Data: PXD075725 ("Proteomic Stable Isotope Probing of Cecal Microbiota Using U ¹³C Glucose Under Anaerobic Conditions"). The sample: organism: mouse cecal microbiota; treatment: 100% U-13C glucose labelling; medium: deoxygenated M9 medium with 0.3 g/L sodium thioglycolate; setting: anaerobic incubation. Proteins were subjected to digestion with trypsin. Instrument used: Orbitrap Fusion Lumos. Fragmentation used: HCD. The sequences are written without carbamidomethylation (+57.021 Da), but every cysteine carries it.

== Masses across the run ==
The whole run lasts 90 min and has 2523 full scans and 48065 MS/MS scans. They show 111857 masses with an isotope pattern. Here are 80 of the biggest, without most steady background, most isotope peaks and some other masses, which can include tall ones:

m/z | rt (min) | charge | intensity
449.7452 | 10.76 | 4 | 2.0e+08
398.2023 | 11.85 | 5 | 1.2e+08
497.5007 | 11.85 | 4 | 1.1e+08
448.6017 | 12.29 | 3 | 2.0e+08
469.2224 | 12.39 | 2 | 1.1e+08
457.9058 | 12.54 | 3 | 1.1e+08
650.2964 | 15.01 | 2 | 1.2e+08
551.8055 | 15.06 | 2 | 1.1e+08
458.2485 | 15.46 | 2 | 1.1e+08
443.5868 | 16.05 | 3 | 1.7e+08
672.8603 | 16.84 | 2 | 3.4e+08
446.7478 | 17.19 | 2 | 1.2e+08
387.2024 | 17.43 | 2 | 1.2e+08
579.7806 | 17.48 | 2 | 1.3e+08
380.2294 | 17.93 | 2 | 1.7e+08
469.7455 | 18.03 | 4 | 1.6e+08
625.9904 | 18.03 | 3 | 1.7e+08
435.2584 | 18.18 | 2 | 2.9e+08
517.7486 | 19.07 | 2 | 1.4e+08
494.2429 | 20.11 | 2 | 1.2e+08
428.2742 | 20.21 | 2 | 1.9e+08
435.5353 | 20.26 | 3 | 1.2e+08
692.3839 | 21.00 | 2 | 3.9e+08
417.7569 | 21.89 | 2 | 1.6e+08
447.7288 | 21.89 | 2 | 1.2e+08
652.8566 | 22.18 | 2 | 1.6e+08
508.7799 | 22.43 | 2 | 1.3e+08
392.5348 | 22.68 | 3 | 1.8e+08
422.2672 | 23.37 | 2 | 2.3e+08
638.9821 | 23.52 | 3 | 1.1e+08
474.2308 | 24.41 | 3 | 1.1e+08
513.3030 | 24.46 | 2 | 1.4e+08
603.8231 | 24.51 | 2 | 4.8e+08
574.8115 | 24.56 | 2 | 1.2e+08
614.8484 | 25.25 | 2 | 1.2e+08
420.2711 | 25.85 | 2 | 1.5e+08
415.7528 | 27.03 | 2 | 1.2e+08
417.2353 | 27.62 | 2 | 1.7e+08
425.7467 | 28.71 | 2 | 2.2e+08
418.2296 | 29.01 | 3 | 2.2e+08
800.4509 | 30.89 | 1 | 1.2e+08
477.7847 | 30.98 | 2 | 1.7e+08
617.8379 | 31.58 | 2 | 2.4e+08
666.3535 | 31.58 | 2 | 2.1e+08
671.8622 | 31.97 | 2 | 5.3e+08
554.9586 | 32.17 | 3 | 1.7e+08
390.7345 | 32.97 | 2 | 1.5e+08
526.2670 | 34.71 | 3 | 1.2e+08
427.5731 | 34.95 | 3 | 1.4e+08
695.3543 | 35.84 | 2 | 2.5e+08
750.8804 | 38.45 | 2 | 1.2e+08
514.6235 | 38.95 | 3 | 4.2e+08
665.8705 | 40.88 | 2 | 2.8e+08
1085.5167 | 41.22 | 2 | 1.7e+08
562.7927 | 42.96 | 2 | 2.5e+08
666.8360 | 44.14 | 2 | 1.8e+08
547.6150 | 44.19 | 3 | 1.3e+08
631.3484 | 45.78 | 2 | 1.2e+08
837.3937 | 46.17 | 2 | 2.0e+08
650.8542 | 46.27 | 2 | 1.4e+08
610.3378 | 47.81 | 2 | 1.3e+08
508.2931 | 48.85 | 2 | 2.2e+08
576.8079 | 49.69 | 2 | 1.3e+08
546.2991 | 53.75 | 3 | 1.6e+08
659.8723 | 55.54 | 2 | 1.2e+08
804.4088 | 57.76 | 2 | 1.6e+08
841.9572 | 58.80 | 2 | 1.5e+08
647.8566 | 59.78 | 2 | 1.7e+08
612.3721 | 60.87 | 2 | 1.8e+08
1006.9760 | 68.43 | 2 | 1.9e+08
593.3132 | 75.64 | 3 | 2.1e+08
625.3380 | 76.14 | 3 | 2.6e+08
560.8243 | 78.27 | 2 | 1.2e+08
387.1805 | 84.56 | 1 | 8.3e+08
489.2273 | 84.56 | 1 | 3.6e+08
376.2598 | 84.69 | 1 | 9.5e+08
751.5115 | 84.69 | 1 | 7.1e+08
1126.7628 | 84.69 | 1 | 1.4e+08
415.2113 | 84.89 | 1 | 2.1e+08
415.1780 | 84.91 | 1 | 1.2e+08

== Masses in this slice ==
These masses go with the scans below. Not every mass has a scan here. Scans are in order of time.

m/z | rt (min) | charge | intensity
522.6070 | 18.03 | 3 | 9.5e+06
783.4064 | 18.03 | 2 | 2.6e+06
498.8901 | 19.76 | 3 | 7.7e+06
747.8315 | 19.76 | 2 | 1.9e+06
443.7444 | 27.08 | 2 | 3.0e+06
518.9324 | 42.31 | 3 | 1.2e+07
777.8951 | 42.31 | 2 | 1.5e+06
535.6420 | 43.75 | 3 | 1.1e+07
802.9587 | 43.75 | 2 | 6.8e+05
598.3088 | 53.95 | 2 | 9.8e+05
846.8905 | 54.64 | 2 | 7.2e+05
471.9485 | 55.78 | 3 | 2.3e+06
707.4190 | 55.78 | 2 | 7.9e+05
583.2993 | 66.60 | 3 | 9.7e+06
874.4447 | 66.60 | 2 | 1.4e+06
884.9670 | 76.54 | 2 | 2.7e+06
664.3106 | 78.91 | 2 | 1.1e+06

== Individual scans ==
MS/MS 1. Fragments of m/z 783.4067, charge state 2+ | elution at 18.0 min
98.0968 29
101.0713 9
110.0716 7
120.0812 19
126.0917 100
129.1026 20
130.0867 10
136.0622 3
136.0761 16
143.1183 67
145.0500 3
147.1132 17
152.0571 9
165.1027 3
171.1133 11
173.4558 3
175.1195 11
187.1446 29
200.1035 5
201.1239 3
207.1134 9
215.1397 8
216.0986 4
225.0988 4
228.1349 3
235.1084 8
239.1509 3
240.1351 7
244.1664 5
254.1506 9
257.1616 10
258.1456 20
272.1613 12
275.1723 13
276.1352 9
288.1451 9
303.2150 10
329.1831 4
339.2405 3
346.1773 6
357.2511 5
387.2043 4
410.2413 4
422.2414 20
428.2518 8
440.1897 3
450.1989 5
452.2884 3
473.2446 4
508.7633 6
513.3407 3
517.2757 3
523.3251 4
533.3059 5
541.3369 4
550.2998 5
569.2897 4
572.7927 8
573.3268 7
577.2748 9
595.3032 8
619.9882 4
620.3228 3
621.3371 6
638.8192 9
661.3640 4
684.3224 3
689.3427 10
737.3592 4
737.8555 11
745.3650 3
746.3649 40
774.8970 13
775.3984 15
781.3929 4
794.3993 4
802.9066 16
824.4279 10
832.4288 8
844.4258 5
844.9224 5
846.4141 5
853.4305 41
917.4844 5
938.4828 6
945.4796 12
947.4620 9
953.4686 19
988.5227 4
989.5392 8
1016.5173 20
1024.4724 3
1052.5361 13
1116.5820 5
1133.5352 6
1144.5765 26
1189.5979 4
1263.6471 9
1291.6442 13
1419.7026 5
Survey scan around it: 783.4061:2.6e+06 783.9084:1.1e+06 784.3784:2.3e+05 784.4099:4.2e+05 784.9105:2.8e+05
Leading candidate: YAADRPATVAQFQK
Chance of being right: 0.99
Fragment matches:
- 101.0713: imm. Q
- 120.0812: imm. F
- 129.1026: y1-H2O
- 130.0867: y1-NH3
- 136.0761: imm. Y
- 147.1132: y1
- 207.1134: a2
- 235.1084: b2
- 254.1506: ATV-H2O internal
- 257.1616: y2-H2O
- 258.1456: y2-NH3
- 272.1613: ATV internal
- 275.1723: y2
- 422.2414: y3
- 473.2446: b9 2+
- 508.7633: b10 2+
- 550.2998: y4
- 572.7927: b11 2+
- 573.3268: y10 2+
- 577.2748: b5
- 621.3371: y5
- 745.3650: b7
- 774.8970: p-NH3 2+
- 775.3984: p-NH3 2+ M+1
- 846.4141: b8
- 917.4844: a9
- 945.4796: b9
- 988.5227: a10
- 989.5392: y9
- 1016.5173: b10
- 1116.5820: a11
- 1144.5765: b11
- 1263.6471: a12
- 1291.6442: b12
- 1419.7026: b13

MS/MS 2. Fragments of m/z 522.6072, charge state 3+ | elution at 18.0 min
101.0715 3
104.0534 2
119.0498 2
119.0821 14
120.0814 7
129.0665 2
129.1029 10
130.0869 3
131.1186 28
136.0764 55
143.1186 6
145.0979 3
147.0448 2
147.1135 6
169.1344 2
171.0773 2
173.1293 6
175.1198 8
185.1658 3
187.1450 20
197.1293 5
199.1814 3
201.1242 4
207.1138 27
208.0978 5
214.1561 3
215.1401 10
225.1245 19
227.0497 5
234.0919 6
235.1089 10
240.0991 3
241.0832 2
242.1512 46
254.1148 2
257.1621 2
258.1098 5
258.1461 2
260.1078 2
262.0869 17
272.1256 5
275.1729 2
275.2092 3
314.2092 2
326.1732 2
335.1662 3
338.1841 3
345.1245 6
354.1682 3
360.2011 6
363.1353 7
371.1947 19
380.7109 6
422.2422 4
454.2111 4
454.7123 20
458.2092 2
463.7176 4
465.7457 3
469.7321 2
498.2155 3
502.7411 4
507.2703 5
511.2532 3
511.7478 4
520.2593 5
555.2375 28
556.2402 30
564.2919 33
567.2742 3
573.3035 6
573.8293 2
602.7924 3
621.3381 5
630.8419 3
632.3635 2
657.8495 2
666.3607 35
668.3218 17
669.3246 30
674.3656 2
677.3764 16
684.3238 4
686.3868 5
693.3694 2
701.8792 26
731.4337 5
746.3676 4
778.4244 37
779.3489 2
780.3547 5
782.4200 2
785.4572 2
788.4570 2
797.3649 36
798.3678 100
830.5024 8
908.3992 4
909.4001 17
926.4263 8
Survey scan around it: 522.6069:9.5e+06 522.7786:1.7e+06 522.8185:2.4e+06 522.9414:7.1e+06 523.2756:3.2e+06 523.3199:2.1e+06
The same neutral mass as scan 1, in a different charge state and at about the same time. The peaks in common include that scan's b2, y1, y2, y3 and y5.
Leading candidate: YAADRPATVAQFQK
Chance of being right: 0.90
Fragment matches:
- 101.0715: imm. Q
- 120.0814: imm. F
- 129.1029: y1-H2O
- 130.0869: y1-NH3
- 136.0764: imm. Y
- 147.1135: y1
- 207.1138: a2
- 235.1089: b2
- 257.1621: y2-H2O
- 258.1461: y2-NH3
- 275.1729: y2
- 422.2422: y3
- 621.3381: y5
- 630.8419: y11 2+
- 657.8495: y12-NH3 2+
- 666.3607: y12 2+
- 693.3694: y13-NH3 2+
- 701.8792: y13 2+

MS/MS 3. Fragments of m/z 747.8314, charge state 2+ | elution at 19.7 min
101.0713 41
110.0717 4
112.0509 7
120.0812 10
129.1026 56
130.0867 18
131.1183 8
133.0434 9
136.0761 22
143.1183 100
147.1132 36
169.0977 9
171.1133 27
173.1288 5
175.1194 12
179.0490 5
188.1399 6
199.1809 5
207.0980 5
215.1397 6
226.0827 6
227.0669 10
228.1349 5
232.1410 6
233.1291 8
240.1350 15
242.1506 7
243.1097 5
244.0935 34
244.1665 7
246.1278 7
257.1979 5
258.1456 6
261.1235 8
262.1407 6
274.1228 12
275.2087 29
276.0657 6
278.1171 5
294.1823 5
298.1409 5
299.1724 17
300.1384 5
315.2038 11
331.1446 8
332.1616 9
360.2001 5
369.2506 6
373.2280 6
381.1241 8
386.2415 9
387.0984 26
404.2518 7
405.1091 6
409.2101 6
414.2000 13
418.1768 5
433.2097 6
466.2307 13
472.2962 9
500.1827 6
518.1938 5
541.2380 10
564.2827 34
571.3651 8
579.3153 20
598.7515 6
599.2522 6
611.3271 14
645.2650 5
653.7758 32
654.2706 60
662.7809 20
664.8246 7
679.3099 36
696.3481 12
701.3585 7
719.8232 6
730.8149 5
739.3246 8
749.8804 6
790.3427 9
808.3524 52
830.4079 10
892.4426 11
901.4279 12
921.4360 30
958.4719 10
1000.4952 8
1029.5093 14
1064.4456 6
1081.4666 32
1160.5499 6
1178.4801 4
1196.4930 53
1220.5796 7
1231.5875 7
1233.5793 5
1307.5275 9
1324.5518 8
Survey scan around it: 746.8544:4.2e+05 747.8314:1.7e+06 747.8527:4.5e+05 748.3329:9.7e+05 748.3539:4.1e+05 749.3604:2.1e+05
Leading candidate: GLQDCLEDCEKK
Chance of being right: 0.99
Fragment matches:
- 101.0713: imm. Q
- 129.1026: y1-H2O
- 130.0867: y1-NH3
- 133.0434: imm. C(cam)
- 143.1183: a2
- 147.1132: y1
- 171.1133: b2
- 240.1350: EK-H2O internal
- 242.1506: LQ internal
- 244.0935: QD internal
- 246.1278: CL-CO internal
- 257.1979: y2-H2O
- 258.1456: EK internal
- 274.1228: CL internal
- 275.2087: y2
- 276.0657: DC internal
- 299.1724: b3
- 386.2415: y3-H2O
- 387.0984: EDC-H2O internal
- 404.2518: y3
- 405.1091: EDC internal
- 414.2000: b4
- 418.1768: CEK internal
- 518.1938: DCLE internal
- 541.2380: y8 2+
- 564.2827: y4
- 598.7515: y9 2+
- 599.2522: y9 2+ M+1
- 653.7758: y10-H2O 2+
- 654.2706: y10-NH3 2+
- 662.7809: y10 2+
- 679.3099: y5
- 739.3246: p-NH3 2+
- 790.3427: y6-H2O
- 808.3524: y6
- 921.4360: y7
- 1064.4456: y8-NH3
- 1081.4666: y8
- 1178.4801: y9-H2O
- 1196.4930: y9
- 1307.5275: y10-NH3
- 1324.5518: y10
Apparently also in the isolation window: YPAMAQENNIQGR (2+), giving y1 175.1194, y2 232.1410, b2 261.1235, b3 332.1616, y3 360.2001, y8 958.4719, y9 1029.5093, y10 1160.5499, y11 1231.5875

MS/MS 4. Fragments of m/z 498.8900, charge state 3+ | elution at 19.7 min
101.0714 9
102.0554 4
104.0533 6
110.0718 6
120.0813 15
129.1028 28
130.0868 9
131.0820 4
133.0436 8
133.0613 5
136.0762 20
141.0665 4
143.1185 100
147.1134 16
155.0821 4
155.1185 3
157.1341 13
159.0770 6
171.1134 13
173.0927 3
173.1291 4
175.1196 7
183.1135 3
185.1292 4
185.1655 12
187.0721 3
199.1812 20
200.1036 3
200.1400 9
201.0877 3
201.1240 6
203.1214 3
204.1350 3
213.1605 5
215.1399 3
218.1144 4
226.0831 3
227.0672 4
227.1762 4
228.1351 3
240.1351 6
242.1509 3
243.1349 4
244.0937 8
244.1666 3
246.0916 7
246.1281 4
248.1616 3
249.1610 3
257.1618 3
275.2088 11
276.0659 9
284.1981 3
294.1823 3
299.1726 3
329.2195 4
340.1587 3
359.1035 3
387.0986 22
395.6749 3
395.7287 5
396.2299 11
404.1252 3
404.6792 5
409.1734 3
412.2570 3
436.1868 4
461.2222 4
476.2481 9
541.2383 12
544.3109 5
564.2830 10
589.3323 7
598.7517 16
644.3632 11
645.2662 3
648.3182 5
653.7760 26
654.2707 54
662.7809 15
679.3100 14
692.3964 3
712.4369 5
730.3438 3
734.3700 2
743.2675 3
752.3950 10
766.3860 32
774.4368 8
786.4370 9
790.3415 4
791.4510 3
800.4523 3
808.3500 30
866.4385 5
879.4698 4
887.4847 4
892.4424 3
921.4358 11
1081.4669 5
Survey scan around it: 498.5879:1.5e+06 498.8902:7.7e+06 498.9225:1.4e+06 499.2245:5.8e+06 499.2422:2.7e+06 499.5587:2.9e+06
The same neutral mass as scan 3, at another charge and at about the same time. Recurring here: scan 3's y4, y5, y6, y7, y8, y8 2+, y9 2+ and y10 2+.
Leading candidate: GLQDCLEDCEKK
Chance of being right: 0.99
Fragment matches:
- 101.0714: imm. Q
- 102.0554: imm. E
- 129.1028: y1-H2O
- 130.0868: y1-NH3
- 133.0436: imm. C(cam)
- 143.1185: a2
- 147.1134: y1
- 171.1134: b2
- 215.1399: LE-CO internal
- 242.1509: LQ internal
- 243.1349: LE internal
- 244.0937: QD internal
- 275.2088: y2
- 276.0659: DC internal
- 299.1726: b3
- 340.1587: y5 2+
- 395.6749: y6-H2O 2+
- 404.1252: QDC internal
- 404.6792: y6 2+
- 461.2222: y7 2+
- 541.2383: y8 2+
- 564.2830: y4
- 598.7517: y9 2+
- 653.7760: y10-H2O 2+
- 654.2707: y10-NH3 2+
- 662.7809: y10 2+
- 679.3100: y5
- 790.3415: y6-H2O
- 808.3500: y6
- 921.4358: y7
- 1081.4669: y8

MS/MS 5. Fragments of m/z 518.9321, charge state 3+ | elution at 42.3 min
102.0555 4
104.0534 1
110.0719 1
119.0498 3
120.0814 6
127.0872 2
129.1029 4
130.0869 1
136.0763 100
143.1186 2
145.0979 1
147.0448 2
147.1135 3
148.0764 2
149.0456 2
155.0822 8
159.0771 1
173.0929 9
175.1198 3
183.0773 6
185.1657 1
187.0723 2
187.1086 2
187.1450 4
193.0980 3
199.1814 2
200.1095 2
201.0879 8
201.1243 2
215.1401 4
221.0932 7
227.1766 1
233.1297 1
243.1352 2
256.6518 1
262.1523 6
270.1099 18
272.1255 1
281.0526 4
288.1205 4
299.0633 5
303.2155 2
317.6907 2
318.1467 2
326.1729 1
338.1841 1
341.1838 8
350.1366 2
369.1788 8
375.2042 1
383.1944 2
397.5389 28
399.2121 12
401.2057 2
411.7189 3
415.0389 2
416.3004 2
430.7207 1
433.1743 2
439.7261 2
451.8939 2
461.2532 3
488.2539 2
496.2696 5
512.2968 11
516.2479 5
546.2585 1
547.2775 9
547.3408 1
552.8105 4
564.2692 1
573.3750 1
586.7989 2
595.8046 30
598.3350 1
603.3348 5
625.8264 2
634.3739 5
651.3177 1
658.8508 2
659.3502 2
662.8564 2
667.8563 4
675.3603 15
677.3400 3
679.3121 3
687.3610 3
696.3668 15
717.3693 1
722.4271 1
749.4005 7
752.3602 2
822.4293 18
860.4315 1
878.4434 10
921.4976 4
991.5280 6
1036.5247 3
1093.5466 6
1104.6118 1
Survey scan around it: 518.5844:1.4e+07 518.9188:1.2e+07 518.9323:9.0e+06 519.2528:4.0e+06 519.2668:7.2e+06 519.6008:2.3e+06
Leading candidate: YGETLLEDSMIRK
Chance of being right: 0.99
Fragment matches:
- 102.0555: imm. E
- 104.0534: imm. M
- 129.1029: y1-H2O
- 130.0869: y1-NH3
- 136.0763: imm. Y
- 147.1135: y1
- 193.0980: a2
- 221.0932: b2
- 270.1099: GET-H2O internal
- 288.1205: GET internal
- 303.2155: y2
- 317.6907: y5 2+
- 350.1366: b3
- 375.2042: y6 2+
- 401.2057: GETL internal
- 416.3004: y3
- 430.7207: y7-H2O 2+
- 433.1743: b4-H2O
- 439.7261: y7 2+
- 496.2696: y8 2+
- 546.2585: b5-H2O
- 547.3408: y4
- 552.8105: y9 2+
- 564.2692: b5
- 603.3348: y10 2+
- 634.3739: y5
- 658.8508: y11-H2O 2+
- 659.3502: y11-H2O 2+ M+1
- 667.8563: y11 2+
- 687.3610: y12-H2O 2+
- 696.3668: y12 2+
- 749.4005: y6
- 860.4315: y7-H2O
- 878.4434: y7
- 991.5280: y8
- 1104.6118: y9

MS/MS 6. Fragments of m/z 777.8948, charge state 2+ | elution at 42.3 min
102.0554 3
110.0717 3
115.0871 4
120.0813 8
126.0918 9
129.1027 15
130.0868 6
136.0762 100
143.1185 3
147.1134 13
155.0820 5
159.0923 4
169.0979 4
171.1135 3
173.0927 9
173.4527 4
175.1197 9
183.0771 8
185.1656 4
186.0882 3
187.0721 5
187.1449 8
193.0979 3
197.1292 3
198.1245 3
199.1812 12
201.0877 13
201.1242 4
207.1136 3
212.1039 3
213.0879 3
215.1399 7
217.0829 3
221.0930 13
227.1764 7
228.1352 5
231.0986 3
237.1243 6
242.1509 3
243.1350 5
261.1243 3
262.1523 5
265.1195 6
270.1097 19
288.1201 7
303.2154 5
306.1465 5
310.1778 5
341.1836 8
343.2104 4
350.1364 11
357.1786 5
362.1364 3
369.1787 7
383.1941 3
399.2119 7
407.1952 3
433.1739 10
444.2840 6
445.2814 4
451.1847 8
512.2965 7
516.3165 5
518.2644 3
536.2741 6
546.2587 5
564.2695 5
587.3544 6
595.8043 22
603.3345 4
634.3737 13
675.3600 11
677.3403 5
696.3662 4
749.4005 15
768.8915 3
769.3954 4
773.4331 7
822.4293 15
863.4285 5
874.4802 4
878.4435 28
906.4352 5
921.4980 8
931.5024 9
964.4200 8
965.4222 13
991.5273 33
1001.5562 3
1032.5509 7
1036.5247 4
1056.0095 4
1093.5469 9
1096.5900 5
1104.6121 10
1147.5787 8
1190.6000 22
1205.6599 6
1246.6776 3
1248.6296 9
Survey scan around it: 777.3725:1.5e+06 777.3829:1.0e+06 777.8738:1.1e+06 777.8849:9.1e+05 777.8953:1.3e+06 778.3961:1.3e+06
Same neutral mass as scan 5, at another charge and at about the same time. Recurring here: that scan's y2, y5, y6, y7, y8, y9, y10 2+ and y12 2+.
Leading candidate: YGETLLEDSMIRK
Chance of being right: 0.99
Fragment matches:
- 102.0554: imm. E
- 129.1027: y1-H2O
- 130.0868: y1-NH3
- 136.0762: imm. Y
- 147.1134: y1
- 193.0979: a2
- 221.0930: b2
- 270.1097: GET-H2O internal
- 288.1201: GET internal
- 303.2154: y2
- 350.1364: b3
- 433.1739: b4-H2O
- 451.1847: b4
- 536.2741: a5
- 546.2587: b5-H2O
- 564.2695: b5
- 603.3345: y10 2+
- 634.3737: y5
- 696.3662: y12 2+
- 749.4005: y6
- 768.8915: p-H2O 2+
- 769.3954: p-H2O 2+ M+1
- 878.4435: y7
- 991.5273: y8
- 1104.6121: y9
- 1205.6599: y10

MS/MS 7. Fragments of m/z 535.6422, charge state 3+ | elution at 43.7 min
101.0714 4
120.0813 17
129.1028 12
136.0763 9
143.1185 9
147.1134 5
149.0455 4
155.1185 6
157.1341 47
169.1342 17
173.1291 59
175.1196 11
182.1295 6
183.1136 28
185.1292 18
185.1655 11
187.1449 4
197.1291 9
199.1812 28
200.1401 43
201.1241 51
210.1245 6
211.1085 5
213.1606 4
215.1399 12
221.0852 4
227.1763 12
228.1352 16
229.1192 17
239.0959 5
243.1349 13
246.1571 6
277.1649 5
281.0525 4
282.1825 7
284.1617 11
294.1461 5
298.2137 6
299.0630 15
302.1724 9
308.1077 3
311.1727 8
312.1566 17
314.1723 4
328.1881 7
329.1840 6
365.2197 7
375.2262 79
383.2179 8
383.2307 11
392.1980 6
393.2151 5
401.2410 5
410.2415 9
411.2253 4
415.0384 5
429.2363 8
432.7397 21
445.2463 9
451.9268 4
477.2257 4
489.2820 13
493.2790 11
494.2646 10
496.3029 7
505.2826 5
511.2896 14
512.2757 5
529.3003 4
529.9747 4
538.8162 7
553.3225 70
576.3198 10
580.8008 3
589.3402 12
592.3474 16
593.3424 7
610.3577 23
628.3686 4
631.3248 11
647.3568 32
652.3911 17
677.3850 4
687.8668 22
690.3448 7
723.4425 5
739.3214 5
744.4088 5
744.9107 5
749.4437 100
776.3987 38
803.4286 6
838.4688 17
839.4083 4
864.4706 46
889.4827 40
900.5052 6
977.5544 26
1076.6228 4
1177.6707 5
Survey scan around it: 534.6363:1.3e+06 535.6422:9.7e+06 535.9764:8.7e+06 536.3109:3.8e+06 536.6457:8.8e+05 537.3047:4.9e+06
Leading candidate: QVTVTVIDPVGLHAR
Chance of being right: 0.99
Fragment matches:
- 101.0714: a1
- 169.1342: PV-CO internal
- 173.1291: VT-CO internal
- 175.1196: y1
- 183.1136: VT-H2O internal
- 185.1655: VI-CO internal
- 197.1291: PV internal
- 200.1401: a2
- 201.1241: VT internal
- 210.1245: b2-H2O
- 211.1085: b2-NH3
- 213.1606: VI internal
- 228.1352: b2
- 229.1192: ID internal
- 246.1571: y2
- 277.1649: y5 2+
- 284.1617: TVT-H2O internal
- 302.1724: TVT internal
- 311.1727: b3-H2O
- 312.1566: b3-NH3
- 328.1881: VID internal
- 329.1840: b3
- 375.2262: y7 2+
- 383.2179: y3
- 401.2410: VTVT internal
- 410.2415: b4-H2O
- 411.2253: b4-NH3
- 429.2363: TVID internal
- 432.7397: y8 2+
- 489.2820: y9 2+
- 496.3029: y4
- 511.2896: b5-H2O
- 512.2757: b5-NH3
- 529.3003: b5
- 538.8162: y10 2+
- 553.3225: y5
- 589.3402: y11 2+
- 610.3577: b6-H2O
- 628.3686: b6
- 652.3911: y6
- 723.4425: b7-H2O
- 749.4437: y7
- 838.4688: b8-H2O
- 864.4706: y8
- 977.5544: y9
- 1076.6228: y10
- 1177.6707: y11

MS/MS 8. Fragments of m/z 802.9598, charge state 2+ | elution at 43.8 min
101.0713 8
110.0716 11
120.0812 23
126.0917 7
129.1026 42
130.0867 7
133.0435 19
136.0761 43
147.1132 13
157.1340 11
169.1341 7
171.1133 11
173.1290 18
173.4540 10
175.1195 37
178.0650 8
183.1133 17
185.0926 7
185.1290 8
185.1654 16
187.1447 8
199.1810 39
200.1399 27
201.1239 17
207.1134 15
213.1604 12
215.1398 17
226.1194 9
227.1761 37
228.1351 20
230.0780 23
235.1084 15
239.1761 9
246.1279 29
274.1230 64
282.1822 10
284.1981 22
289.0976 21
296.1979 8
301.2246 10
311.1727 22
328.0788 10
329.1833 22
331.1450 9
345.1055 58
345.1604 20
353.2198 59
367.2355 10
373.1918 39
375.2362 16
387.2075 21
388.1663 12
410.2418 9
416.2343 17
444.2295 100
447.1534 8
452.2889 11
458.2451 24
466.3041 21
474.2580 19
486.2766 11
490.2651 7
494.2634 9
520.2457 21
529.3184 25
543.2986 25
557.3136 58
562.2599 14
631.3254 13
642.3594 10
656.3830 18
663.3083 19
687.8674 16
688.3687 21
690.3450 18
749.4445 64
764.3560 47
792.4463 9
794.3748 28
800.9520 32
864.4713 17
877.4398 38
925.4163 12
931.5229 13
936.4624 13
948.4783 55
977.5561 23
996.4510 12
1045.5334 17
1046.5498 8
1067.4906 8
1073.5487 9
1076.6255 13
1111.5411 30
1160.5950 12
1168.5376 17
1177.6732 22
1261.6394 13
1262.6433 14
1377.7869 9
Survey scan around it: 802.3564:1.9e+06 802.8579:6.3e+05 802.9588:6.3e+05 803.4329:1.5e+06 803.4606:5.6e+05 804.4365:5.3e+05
The same neutral mass as scan 7, at another charge and at about the same time. The peaks in common include scan 7's b2, b3, y1, y7, y8, y9, y10 and y11.
Leading candidate: QVTVTVIDPVGLHAR
Chance of being right: 0.90
Fragment matches:
- 101.0713: a1
- 110.0716: imm. H
- 175.1195: y1
- 200.1399: a2
- 228.1351: b2
- 311.1727: b3-H2O
- 329.1833: b3
- 410.2418: b4-H2O
- 749.4445: y7
- 864.4713: y8
- 977.5561: y9
- 1076.6255: y10
- 1177.6732: y11
- 1377.7869: y13

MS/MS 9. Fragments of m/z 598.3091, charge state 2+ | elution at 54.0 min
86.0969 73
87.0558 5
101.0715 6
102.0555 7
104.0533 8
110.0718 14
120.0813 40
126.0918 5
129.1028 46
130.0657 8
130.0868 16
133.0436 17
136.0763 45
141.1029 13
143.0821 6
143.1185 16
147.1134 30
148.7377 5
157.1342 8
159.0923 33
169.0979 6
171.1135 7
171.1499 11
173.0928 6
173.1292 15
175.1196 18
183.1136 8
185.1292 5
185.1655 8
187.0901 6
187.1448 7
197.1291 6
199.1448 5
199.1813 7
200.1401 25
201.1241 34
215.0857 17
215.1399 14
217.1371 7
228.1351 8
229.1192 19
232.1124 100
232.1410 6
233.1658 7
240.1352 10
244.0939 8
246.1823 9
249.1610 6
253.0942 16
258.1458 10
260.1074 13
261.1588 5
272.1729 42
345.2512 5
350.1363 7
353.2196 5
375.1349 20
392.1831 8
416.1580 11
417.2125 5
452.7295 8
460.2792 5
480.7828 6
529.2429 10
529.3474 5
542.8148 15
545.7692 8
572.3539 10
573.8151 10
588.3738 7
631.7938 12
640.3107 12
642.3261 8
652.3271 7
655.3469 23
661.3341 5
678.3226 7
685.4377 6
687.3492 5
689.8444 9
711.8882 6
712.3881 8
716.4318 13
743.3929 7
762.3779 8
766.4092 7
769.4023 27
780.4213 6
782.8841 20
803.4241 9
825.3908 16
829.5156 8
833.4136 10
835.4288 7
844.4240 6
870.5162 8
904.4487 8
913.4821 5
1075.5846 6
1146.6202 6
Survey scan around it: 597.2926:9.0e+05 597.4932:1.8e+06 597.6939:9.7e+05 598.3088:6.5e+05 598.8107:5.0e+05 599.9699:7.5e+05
Leading candidate: GLSIFQYDPR
Chance of being right: 0.80
Fragment matches:
- 86.0969: imm. L/I
- 101.0715: imm. Q
- 120.0813: imm. F
- 136.0763: imm. Y
- 143.1185: a2
- 171.1135: b2
- 175.1196: y1
- 240.1352: b3-H2O
- 258.1458: b3
- 272.1729: y2
- 353.2196: b4-H2O
- 678.3226: y5
- 825.3908: y6

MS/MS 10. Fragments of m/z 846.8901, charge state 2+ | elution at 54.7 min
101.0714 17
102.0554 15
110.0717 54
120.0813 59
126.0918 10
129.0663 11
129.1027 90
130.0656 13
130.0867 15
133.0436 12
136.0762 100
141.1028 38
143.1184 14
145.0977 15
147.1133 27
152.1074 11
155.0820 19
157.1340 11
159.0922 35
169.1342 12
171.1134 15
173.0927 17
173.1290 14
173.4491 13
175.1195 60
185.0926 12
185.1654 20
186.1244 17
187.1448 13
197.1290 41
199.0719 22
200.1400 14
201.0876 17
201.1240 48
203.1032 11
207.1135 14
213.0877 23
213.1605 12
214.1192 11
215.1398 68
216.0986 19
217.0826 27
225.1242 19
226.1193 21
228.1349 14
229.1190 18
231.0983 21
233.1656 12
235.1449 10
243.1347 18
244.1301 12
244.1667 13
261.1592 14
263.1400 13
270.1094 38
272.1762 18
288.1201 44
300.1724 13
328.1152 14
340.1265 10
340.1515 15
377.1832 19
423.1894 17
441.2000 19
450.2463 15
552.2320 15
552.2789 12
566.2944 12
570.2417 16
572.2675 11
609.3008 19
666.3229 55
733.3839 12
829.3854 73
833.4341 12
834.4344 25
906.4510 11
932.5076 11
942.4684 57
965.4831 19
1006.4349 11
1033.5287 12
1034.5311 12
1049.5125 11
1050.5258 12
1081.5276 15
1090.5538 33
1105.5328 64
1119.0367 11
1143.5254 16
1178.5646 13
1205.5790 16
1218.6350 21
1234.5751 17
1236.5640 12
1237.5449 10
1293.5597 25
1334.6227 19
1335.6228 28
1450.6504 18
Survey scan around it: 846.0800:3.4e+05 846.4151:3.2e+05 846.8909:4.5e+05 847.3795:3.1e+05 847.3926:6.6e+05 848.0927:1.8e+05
Leading candidate: EIDTEYLYSEQFR
Chance of being right: 0.99
Fragment matches:
- 101.0714: imm. Q
- 102.0554: a1
- 120.0813: imm. F
- 136.0762: imm. Y
- 175.1195: y1
- 215.1398: a2
- 225.1242: b2-H2O
- 243.1347: b2
- 340.1515: b3-H2O
- 441.2000: b4-H2O
- 450.2463: y3
- 570.2417: b5-H2O
- 666.3229: y5
- 829.3854: y6
- 942.4684: y7
- 1105.5328: y8
- 1234.5751: y9
- 1335.6228: y10
- 1450.6504: y11
Apparently also in the isolation window: IWDSHVVQHVEDGPEQLYIDR (3+), giving b2 300.1724, y4 566.2944, b8 965.4831, y8 1033.5287, y9 1090.5538, y10 1205.5790, y11 1334.6227

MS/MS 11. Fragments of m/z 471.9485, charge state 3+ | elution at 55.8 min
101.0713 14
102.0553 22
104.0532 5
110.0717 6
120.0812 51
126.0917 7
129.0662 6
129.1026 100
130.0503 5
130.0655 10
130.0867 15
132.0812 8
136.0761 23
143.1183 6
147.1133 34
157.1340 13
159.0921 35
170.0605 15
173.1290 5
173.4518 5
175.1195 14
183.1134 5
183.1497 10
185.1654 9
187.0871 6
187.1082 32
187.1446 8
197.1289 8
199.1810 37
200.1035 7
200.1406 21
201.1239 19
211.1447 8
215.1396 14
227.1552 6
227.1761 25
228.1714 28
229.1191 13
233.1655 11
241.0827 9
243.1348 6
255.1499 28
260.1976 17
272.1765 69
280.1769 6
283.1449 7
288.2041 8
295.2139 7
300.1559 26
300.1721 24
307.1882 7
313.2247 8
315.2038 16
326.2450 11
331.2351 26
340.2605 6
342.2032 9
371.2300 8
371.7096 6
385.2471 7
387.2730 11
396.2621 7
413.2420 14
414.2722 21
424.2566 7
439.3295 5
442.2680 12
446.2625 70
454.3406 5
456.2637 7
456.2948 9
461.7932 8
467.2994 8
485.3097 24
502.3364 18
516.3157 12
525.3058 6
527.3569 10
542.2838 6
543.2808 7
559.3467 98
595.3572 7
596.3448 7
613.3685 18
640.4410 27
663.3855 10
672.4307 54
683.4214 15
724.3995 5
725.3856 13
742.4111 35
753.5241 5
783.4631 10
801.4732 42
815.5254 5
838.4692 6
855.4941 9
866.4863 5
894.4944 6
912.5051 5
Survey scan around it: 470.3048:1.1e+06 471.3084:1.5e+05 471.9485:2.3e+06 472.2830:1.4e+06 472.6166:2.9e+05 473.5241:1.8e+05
Leading candidate: TREILELVELAK
Chance of being right: 0.90
Fragment matches:
- 102.0553: imm. E
- 129.1026: y1-H2O
- 130.0867: y1-NH3
- 147.1133: y1
- 200.1406: y2-H2O
- 201.1239: y2-NH3
- 280.1769: y5 2+
- 307.1882: b5 2+
- 313.2247: y3-H2O
- 331.2351: y3
- 342.2032: ELV internal
- 371.7096: b6 2+
- 413.2420: VELA internal
- 442.2680: y4-H2O
- 559.3467: y5
- 595.3572: b5-H2O
- 596.3448: b5-NH3
- 613.3685: b5
- 672.4307: y6
- 724.3995: b6-H2O
- 725.3856: b6-NH3
- 742.4111: b6
- 783.4631: y7-H2O
- 801.4732: y7
- 838.4692: b7-NH3
- 855.4941: b7

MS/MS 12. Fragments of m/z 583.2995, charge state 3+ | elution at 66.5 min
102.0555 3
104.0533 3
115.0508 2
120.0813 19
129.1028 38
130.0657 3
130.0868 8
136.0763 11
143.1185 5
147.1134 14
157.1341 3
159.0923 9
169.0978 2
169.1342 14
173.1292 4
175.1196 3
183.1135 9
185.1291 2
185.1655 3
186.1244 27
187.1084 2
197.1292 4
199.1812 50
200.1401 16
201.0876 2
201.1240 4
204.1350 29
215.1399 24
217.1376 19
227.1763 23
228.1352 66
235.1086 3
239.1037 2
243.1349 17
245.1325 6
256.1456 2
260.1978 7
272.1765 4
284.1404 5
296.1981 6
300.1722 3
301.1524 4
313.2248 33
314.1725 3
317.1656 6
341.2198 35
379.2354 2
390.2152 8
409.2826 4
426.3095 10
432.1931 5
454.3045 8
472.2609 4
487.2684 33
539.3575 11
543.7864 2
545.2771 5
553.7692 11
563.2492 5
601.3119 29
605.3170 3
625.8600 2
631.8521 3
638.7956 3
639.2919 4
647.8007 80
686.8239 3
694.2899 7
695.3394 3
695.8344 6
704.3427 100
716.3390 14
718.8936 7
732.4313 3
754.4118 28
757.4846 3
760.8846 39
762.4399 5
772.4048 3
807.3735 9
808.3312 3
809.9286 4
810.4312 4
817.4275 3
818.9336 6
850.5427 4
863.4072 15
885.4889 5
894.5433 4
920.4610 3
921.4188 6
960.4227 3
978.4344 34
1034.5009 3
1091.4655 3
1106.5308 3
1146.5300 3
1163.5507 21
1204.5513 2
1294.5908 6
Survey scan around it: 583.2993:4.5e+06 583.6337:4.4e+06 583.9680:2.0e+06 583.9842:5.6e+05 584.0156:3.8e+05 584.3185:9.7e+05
Leading candidate: GGLILMGKDFDNPWGK
Chance of being right: 0.75
Close rivals: GGIILMGKDFDNPWGK, 0.25
The sequence fits with Ile and with Leu.
Fragment matches, taking the likeliest candidate:
- 104.0533: imm. M
- 115.0508: b2
- 120.0813: imm. F
- 129.1028: y1-H2O
- 130.0868: y1-NH3
- 147.1134: y1
- 159.0923: imm. W
- 186.1244: y2-H2O
- 187.1084: y2-NH3
- 199.1812: LI-CO internal
- 200.1401: a3
- 204.1350: y2
- 217.1376: LM-CO internal
- 227.1763: LI internal
- 228.1352: b3
- 245.1325: LM internal
- 256.1456: PW-CO internal
- 284.1404: PW internal
- 301.1524: GKD internal
- 313.2248: a4
- 317.1656: MGK internal
- 341.2198: b4
- 390.2152: y3
- 426.3095: a5
- 432.1931: MGKD internal
- 454.3045: b5
- 487.2684: y4
- 553.7692: y9 2+
- 601.3119: y5
- 638.7956: y11-H2O 2+
- 639.2919: y11-NH3 2+
- 647.8007: y11 2+
- 695.3394: y12-H2O 2+
- 695.8344: y12-NH3 2+
- 704.3427: y12 2+
- 716.3390: y6
- 760.8846: y13 2+
- 817.4275: y14 2+
- 863.4072: y7
- 885.4889: b9
- 960.4227: y8-H2O
- 978.4344: y8
- 1106.5308: y9
- 1146.5300: y10-NH3
- 1163.5507: y10
- 1294.5908: y11

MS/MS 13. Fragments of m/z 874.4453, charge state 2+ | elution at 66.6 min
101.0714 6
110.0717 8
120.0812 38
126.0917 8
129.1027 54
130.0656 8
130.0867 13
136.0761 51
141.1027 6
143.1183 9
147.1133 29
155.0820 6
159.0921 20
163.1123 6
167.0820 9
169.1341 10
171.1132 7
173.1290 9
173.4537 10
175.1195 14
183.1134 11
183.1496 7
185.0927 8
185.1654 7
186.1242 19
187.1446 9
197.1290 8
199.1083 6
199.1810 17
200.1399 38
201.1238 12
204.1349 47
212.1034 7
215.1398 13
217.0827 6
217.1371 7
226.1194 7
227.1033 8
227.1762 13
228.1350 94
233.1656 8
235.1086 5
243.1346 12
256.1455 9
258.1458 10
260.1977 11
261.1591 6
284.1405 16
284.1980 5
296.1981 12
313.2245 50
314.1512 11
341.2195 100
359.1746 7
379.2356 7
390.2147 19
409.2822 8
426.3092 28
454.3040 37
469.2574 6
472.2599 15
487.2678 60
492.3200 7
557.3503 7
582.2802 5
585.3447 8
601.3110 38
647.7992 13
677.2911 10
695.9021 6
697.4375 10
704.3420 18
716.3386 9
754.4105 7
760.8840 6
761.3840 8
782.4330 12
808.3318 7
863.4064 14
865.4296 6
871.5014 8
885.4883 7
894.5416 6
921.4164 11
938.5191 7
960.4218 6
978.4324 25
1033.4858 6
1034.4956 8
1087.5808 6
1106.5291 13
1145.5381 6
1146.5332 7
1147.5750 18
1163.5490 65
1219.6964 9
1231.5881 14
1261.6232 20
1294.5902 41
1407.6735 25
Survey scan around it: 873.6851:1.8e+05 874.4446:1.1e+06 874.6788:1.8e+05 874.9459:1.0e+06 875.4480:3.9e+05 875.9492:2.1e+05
Leading candidate: GGLILMGKDFDNPWGK
Chance of being right: 0.75
Close rivals: GGIILMGKDFDNPWGK, 0.25
The sequence fits with Ile and with Leu.
Fragment matches, taking the likeliest candidate:
- 120.0812: imm. F
- 129.1027: y1-H2O
- 130.0867: y1-NH3
- 143.1183: GL-CO internal
- 147.1133: y1
- 159.0921: imm. W
- 171.1132: GL internal
- 186.1242: y2-H2O
- 199.1810: LI-CO internal
- 200.1399: a3
- 204.1349: y2
- 212.1034: NP internal
- 227.1762: LI internal
- 228.1350: b3
- 256.1455: PW-CO internal
- 284.1405: PW internal
- 284.1980: GLI internal
- 313.2245: a4
- 341.2195: b4
- 390.2147: y3
- 426.3092: a5
- 454.3040: b5
- 469.2574: y4-H2O
- 487.2678: y4
- 557.3503: a6
- 582.2802: y10 2+
- 585.3447: b6
- 601.3110: y5
- 647.7992: y11 2+
- 704.3420: y12 2+
- 716.3386: y6
- 760.8840: y13 2+
- 761.3840: y13 2+ M+1
- 863.4064: y7
- 885.4883: b9
- 960.4218: y8-H2O
- 978.4324: y8
- 1106.5291: y9
- 1145.5381: y10-H2O
- 1146.5332: y10-NH3
- 1147.5750: b11
- 1163.5490: y10
- 1261.6232: b12
- 1294.5902: y11
- 1407.6735: y12

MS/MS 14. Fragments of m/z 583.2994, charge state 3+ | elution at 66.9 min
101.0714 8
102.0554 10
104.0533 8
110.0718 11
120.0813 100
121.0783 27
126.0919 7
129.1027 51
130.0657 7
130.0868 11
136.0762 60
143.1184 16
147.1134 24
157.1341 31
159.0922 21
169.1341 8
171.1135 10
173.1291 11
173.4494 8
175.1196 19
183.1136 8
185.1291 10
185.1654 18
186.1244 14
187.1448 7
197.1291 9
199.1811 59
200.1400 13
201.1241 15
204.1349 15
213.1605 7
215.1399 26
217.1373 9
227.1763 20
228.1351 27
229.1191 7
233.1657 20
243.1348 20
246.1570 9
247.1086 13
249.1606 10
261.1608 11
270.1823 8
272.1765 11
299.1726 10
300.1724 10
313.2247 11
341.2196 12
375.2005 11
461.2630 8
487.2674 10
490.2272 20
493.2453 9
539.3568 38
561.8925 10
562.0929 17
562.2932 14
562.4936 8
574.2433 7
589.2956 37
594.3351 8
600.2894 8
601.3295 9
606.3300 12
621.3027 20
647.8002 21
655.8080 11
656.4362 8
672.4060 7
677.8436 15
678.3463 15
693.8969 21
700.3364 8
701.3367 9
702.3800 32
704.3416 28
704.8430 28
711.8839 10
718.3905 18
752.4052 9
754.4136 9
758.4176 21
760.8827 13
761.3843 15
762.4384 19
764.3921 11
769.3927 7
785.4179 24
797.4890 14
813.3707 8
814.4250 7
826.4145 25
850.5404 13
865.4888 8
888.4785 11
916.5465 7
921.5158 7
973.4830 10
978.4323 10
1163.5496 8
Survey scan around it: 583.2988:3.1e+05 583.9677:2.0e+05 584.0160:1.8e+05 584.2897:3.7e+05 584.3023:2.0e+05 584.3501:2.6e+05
Leading candidate: GGLILMGKDFDNPWGK
Chance of being right: 0.75
Close rivals: GGIILMGKDFDNPWGK, 0.25
The sequence fits with Ile and with Leu.
Fragment matches, taking the likeliest candidate:
- 104.0533: imm. M
- 120.0813: imm. F
- 129.1027: y1-H2O
- 130.0868: y1-NH3
- 147.1134: y1
- 159.0922: imm. W
- 186.1244: y2-H2O
- 200.1400: a3
- 204.1349: y2
- 228.1351: b3
- 313.2247: a4
- 341.2196: b4
- 487.2674: y4
- 647.8002: y11 2+
- 704.3416: y12 2+
- 704.8430: y12 2+ M+1
- 760.8827: y13 2+
- 761.3843: y13 2+ M+1
- 978.4323: y8
- 1163.5496: y10

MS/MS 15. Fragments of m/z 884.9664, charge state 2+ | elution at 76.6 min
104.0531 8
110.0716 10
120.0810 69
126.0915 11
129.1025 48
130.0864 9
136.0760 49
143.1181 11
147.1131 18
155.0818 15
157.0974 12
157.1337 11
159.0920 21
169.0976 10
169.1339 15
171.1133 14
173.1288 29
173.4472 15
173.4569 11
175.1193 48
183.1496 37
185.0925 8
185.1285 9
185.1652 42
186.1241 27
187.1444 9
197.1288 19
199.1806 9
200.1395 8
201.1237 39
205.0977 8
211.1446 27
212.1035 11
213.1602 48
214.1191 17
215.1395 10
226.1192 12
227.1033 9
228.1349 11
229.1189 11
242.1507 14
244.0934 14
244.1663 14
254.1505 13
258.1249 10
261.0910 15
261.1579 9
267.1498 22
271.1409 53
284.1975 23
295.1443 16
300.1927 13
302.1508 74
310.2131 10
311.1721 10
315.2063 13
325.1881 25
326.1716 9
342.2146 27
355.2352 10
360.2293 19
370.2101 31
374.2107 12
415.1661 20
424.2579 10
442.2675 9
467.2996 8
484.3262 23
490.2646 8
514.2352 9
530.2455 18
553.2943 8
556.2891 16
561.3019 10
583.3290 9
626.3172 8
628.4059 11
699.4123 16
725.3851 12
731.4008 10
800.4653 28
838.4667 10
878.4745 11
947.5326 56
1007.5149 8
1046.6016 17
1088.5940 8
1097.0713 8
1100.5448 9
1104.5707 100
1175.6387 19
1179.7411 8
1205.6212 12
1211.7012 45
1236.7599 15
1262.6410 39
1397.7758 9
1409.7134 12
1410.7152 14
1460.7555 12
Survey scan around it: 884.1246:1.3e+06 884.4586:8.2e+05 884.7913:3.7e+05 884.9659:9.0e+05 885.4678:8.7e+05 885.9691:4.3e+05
Leading candidate: IVFFGTPEFAVASLDR
Chance of being right: 0.99
Fragment matches:
- 120.0810: imm. F
- 175.1193: y1
- 185.1652: a2
- 213.1602: b2
- 242.1507: AVA internal
- 342.2146: b3-H2O
- 360.2293: b3
- 490.2646: y4
- 561.3019: y5
- 731.4008: y7
- 878.4745: y8
- 1007.5149: y9
- 1104.5707: y10
- 1205.6212: y11
- 1262.6410: y12
- 1409.7134: y13
- 1410.7152: y13 M+1

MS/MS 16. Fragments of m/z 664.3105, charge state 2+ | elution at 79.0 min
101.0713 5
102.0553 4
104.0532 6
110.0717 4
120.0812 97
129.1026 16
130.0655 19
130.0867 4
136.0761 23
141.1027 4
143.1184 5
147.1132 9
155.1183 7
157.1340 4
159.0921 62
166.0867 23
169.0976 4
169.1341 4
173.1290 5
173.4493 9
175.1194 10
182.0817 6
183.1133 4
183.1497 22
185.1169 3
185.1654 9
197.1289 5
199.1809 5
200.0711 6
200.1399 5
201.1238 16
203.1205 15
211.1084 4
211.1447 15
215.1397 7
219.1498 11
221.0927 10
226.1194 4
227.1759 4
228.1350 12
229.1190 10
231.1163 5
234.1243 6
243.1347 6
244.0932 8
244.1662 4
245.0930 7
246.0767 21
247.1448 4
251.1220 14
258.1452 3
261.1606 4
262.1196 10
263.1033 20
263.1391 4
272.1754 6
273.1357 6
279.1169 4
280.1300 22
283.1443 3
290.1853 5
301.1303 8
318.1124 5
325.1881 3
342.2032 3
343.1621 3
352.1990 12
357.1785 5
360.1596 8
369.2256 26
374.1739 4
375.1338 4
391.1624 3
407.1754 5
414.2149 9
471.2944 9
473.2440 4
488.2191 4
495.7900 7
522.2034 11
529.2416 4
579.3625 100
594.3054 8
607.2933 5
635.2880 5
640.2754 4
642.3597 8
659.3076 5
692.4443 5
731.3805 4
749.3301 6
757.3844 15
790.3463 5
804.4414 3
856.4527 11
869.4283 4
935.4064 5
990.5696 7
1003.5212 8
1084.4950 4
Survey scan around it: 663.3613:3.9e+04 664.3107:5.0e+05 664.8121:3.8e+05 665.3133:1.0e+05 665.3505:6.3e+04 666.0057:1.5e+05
Leading candidate: FMQDINWINF
Chance of being right: 0.95
Fragment matches:
- 101.0713: imm. Q
- 104.0532: imm. M
- 120.0812: imm. F
- 159.0921: imm. W
- 166.0867: y1
- 251.1220: a2
- 262.1196: y2-H2O
- 263.1033: y2-NH3
- 279.1169: b2
- 280.1300: y2
- 343.1621: DIN internal
- 357.1785: QDI internal
- 375.1338: MQD internal
- 407.1754: b3
- 414.2149: INW internal
- 488.2191: MQDI internal
- 522.2034: b4
- 529.2416: DINW internal
- 607.2933: a5
- 635.2880: b5
- 749.3301: b6
- 935.4064: b7

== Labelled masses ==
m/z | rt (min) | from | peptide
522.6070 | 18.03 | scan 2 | YAADRPATVAQFQK
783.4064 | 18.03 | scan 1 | YAADRPATVAQFQK
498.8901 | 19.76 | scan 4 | GLQDCLEDCEKK
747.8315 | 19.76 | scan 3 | GLQDCLEDCEKK
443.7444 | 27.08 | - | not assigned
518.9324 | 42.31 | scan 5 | YGETLLEDSMIRK
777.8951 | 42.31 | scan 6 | YGETLLEDSMIRK
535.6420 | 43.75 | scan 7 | QVTVTVIDPVGLHAR
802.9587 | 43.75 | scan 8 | QVTVTVIDPVGLHAR
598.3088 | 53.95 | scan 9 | GLSIFQYDPR (uncertain)
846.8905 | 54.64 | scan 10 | EIDTEYLYSEQFR
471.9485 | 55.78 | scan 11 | TREILELVELAK
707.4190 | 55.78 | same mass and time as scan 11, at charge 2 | TREILELVELAK
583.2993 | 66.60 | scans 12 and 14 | GGLILMGKDFDNPWGK (I or L uncertain)
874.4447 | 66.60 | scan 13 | GGLILMGKDFDNPWGK (I or L uncertain)
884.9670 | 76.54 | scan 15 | IVFFGTPEFAVASLDR
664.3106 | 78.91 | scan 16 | FMQDINWINF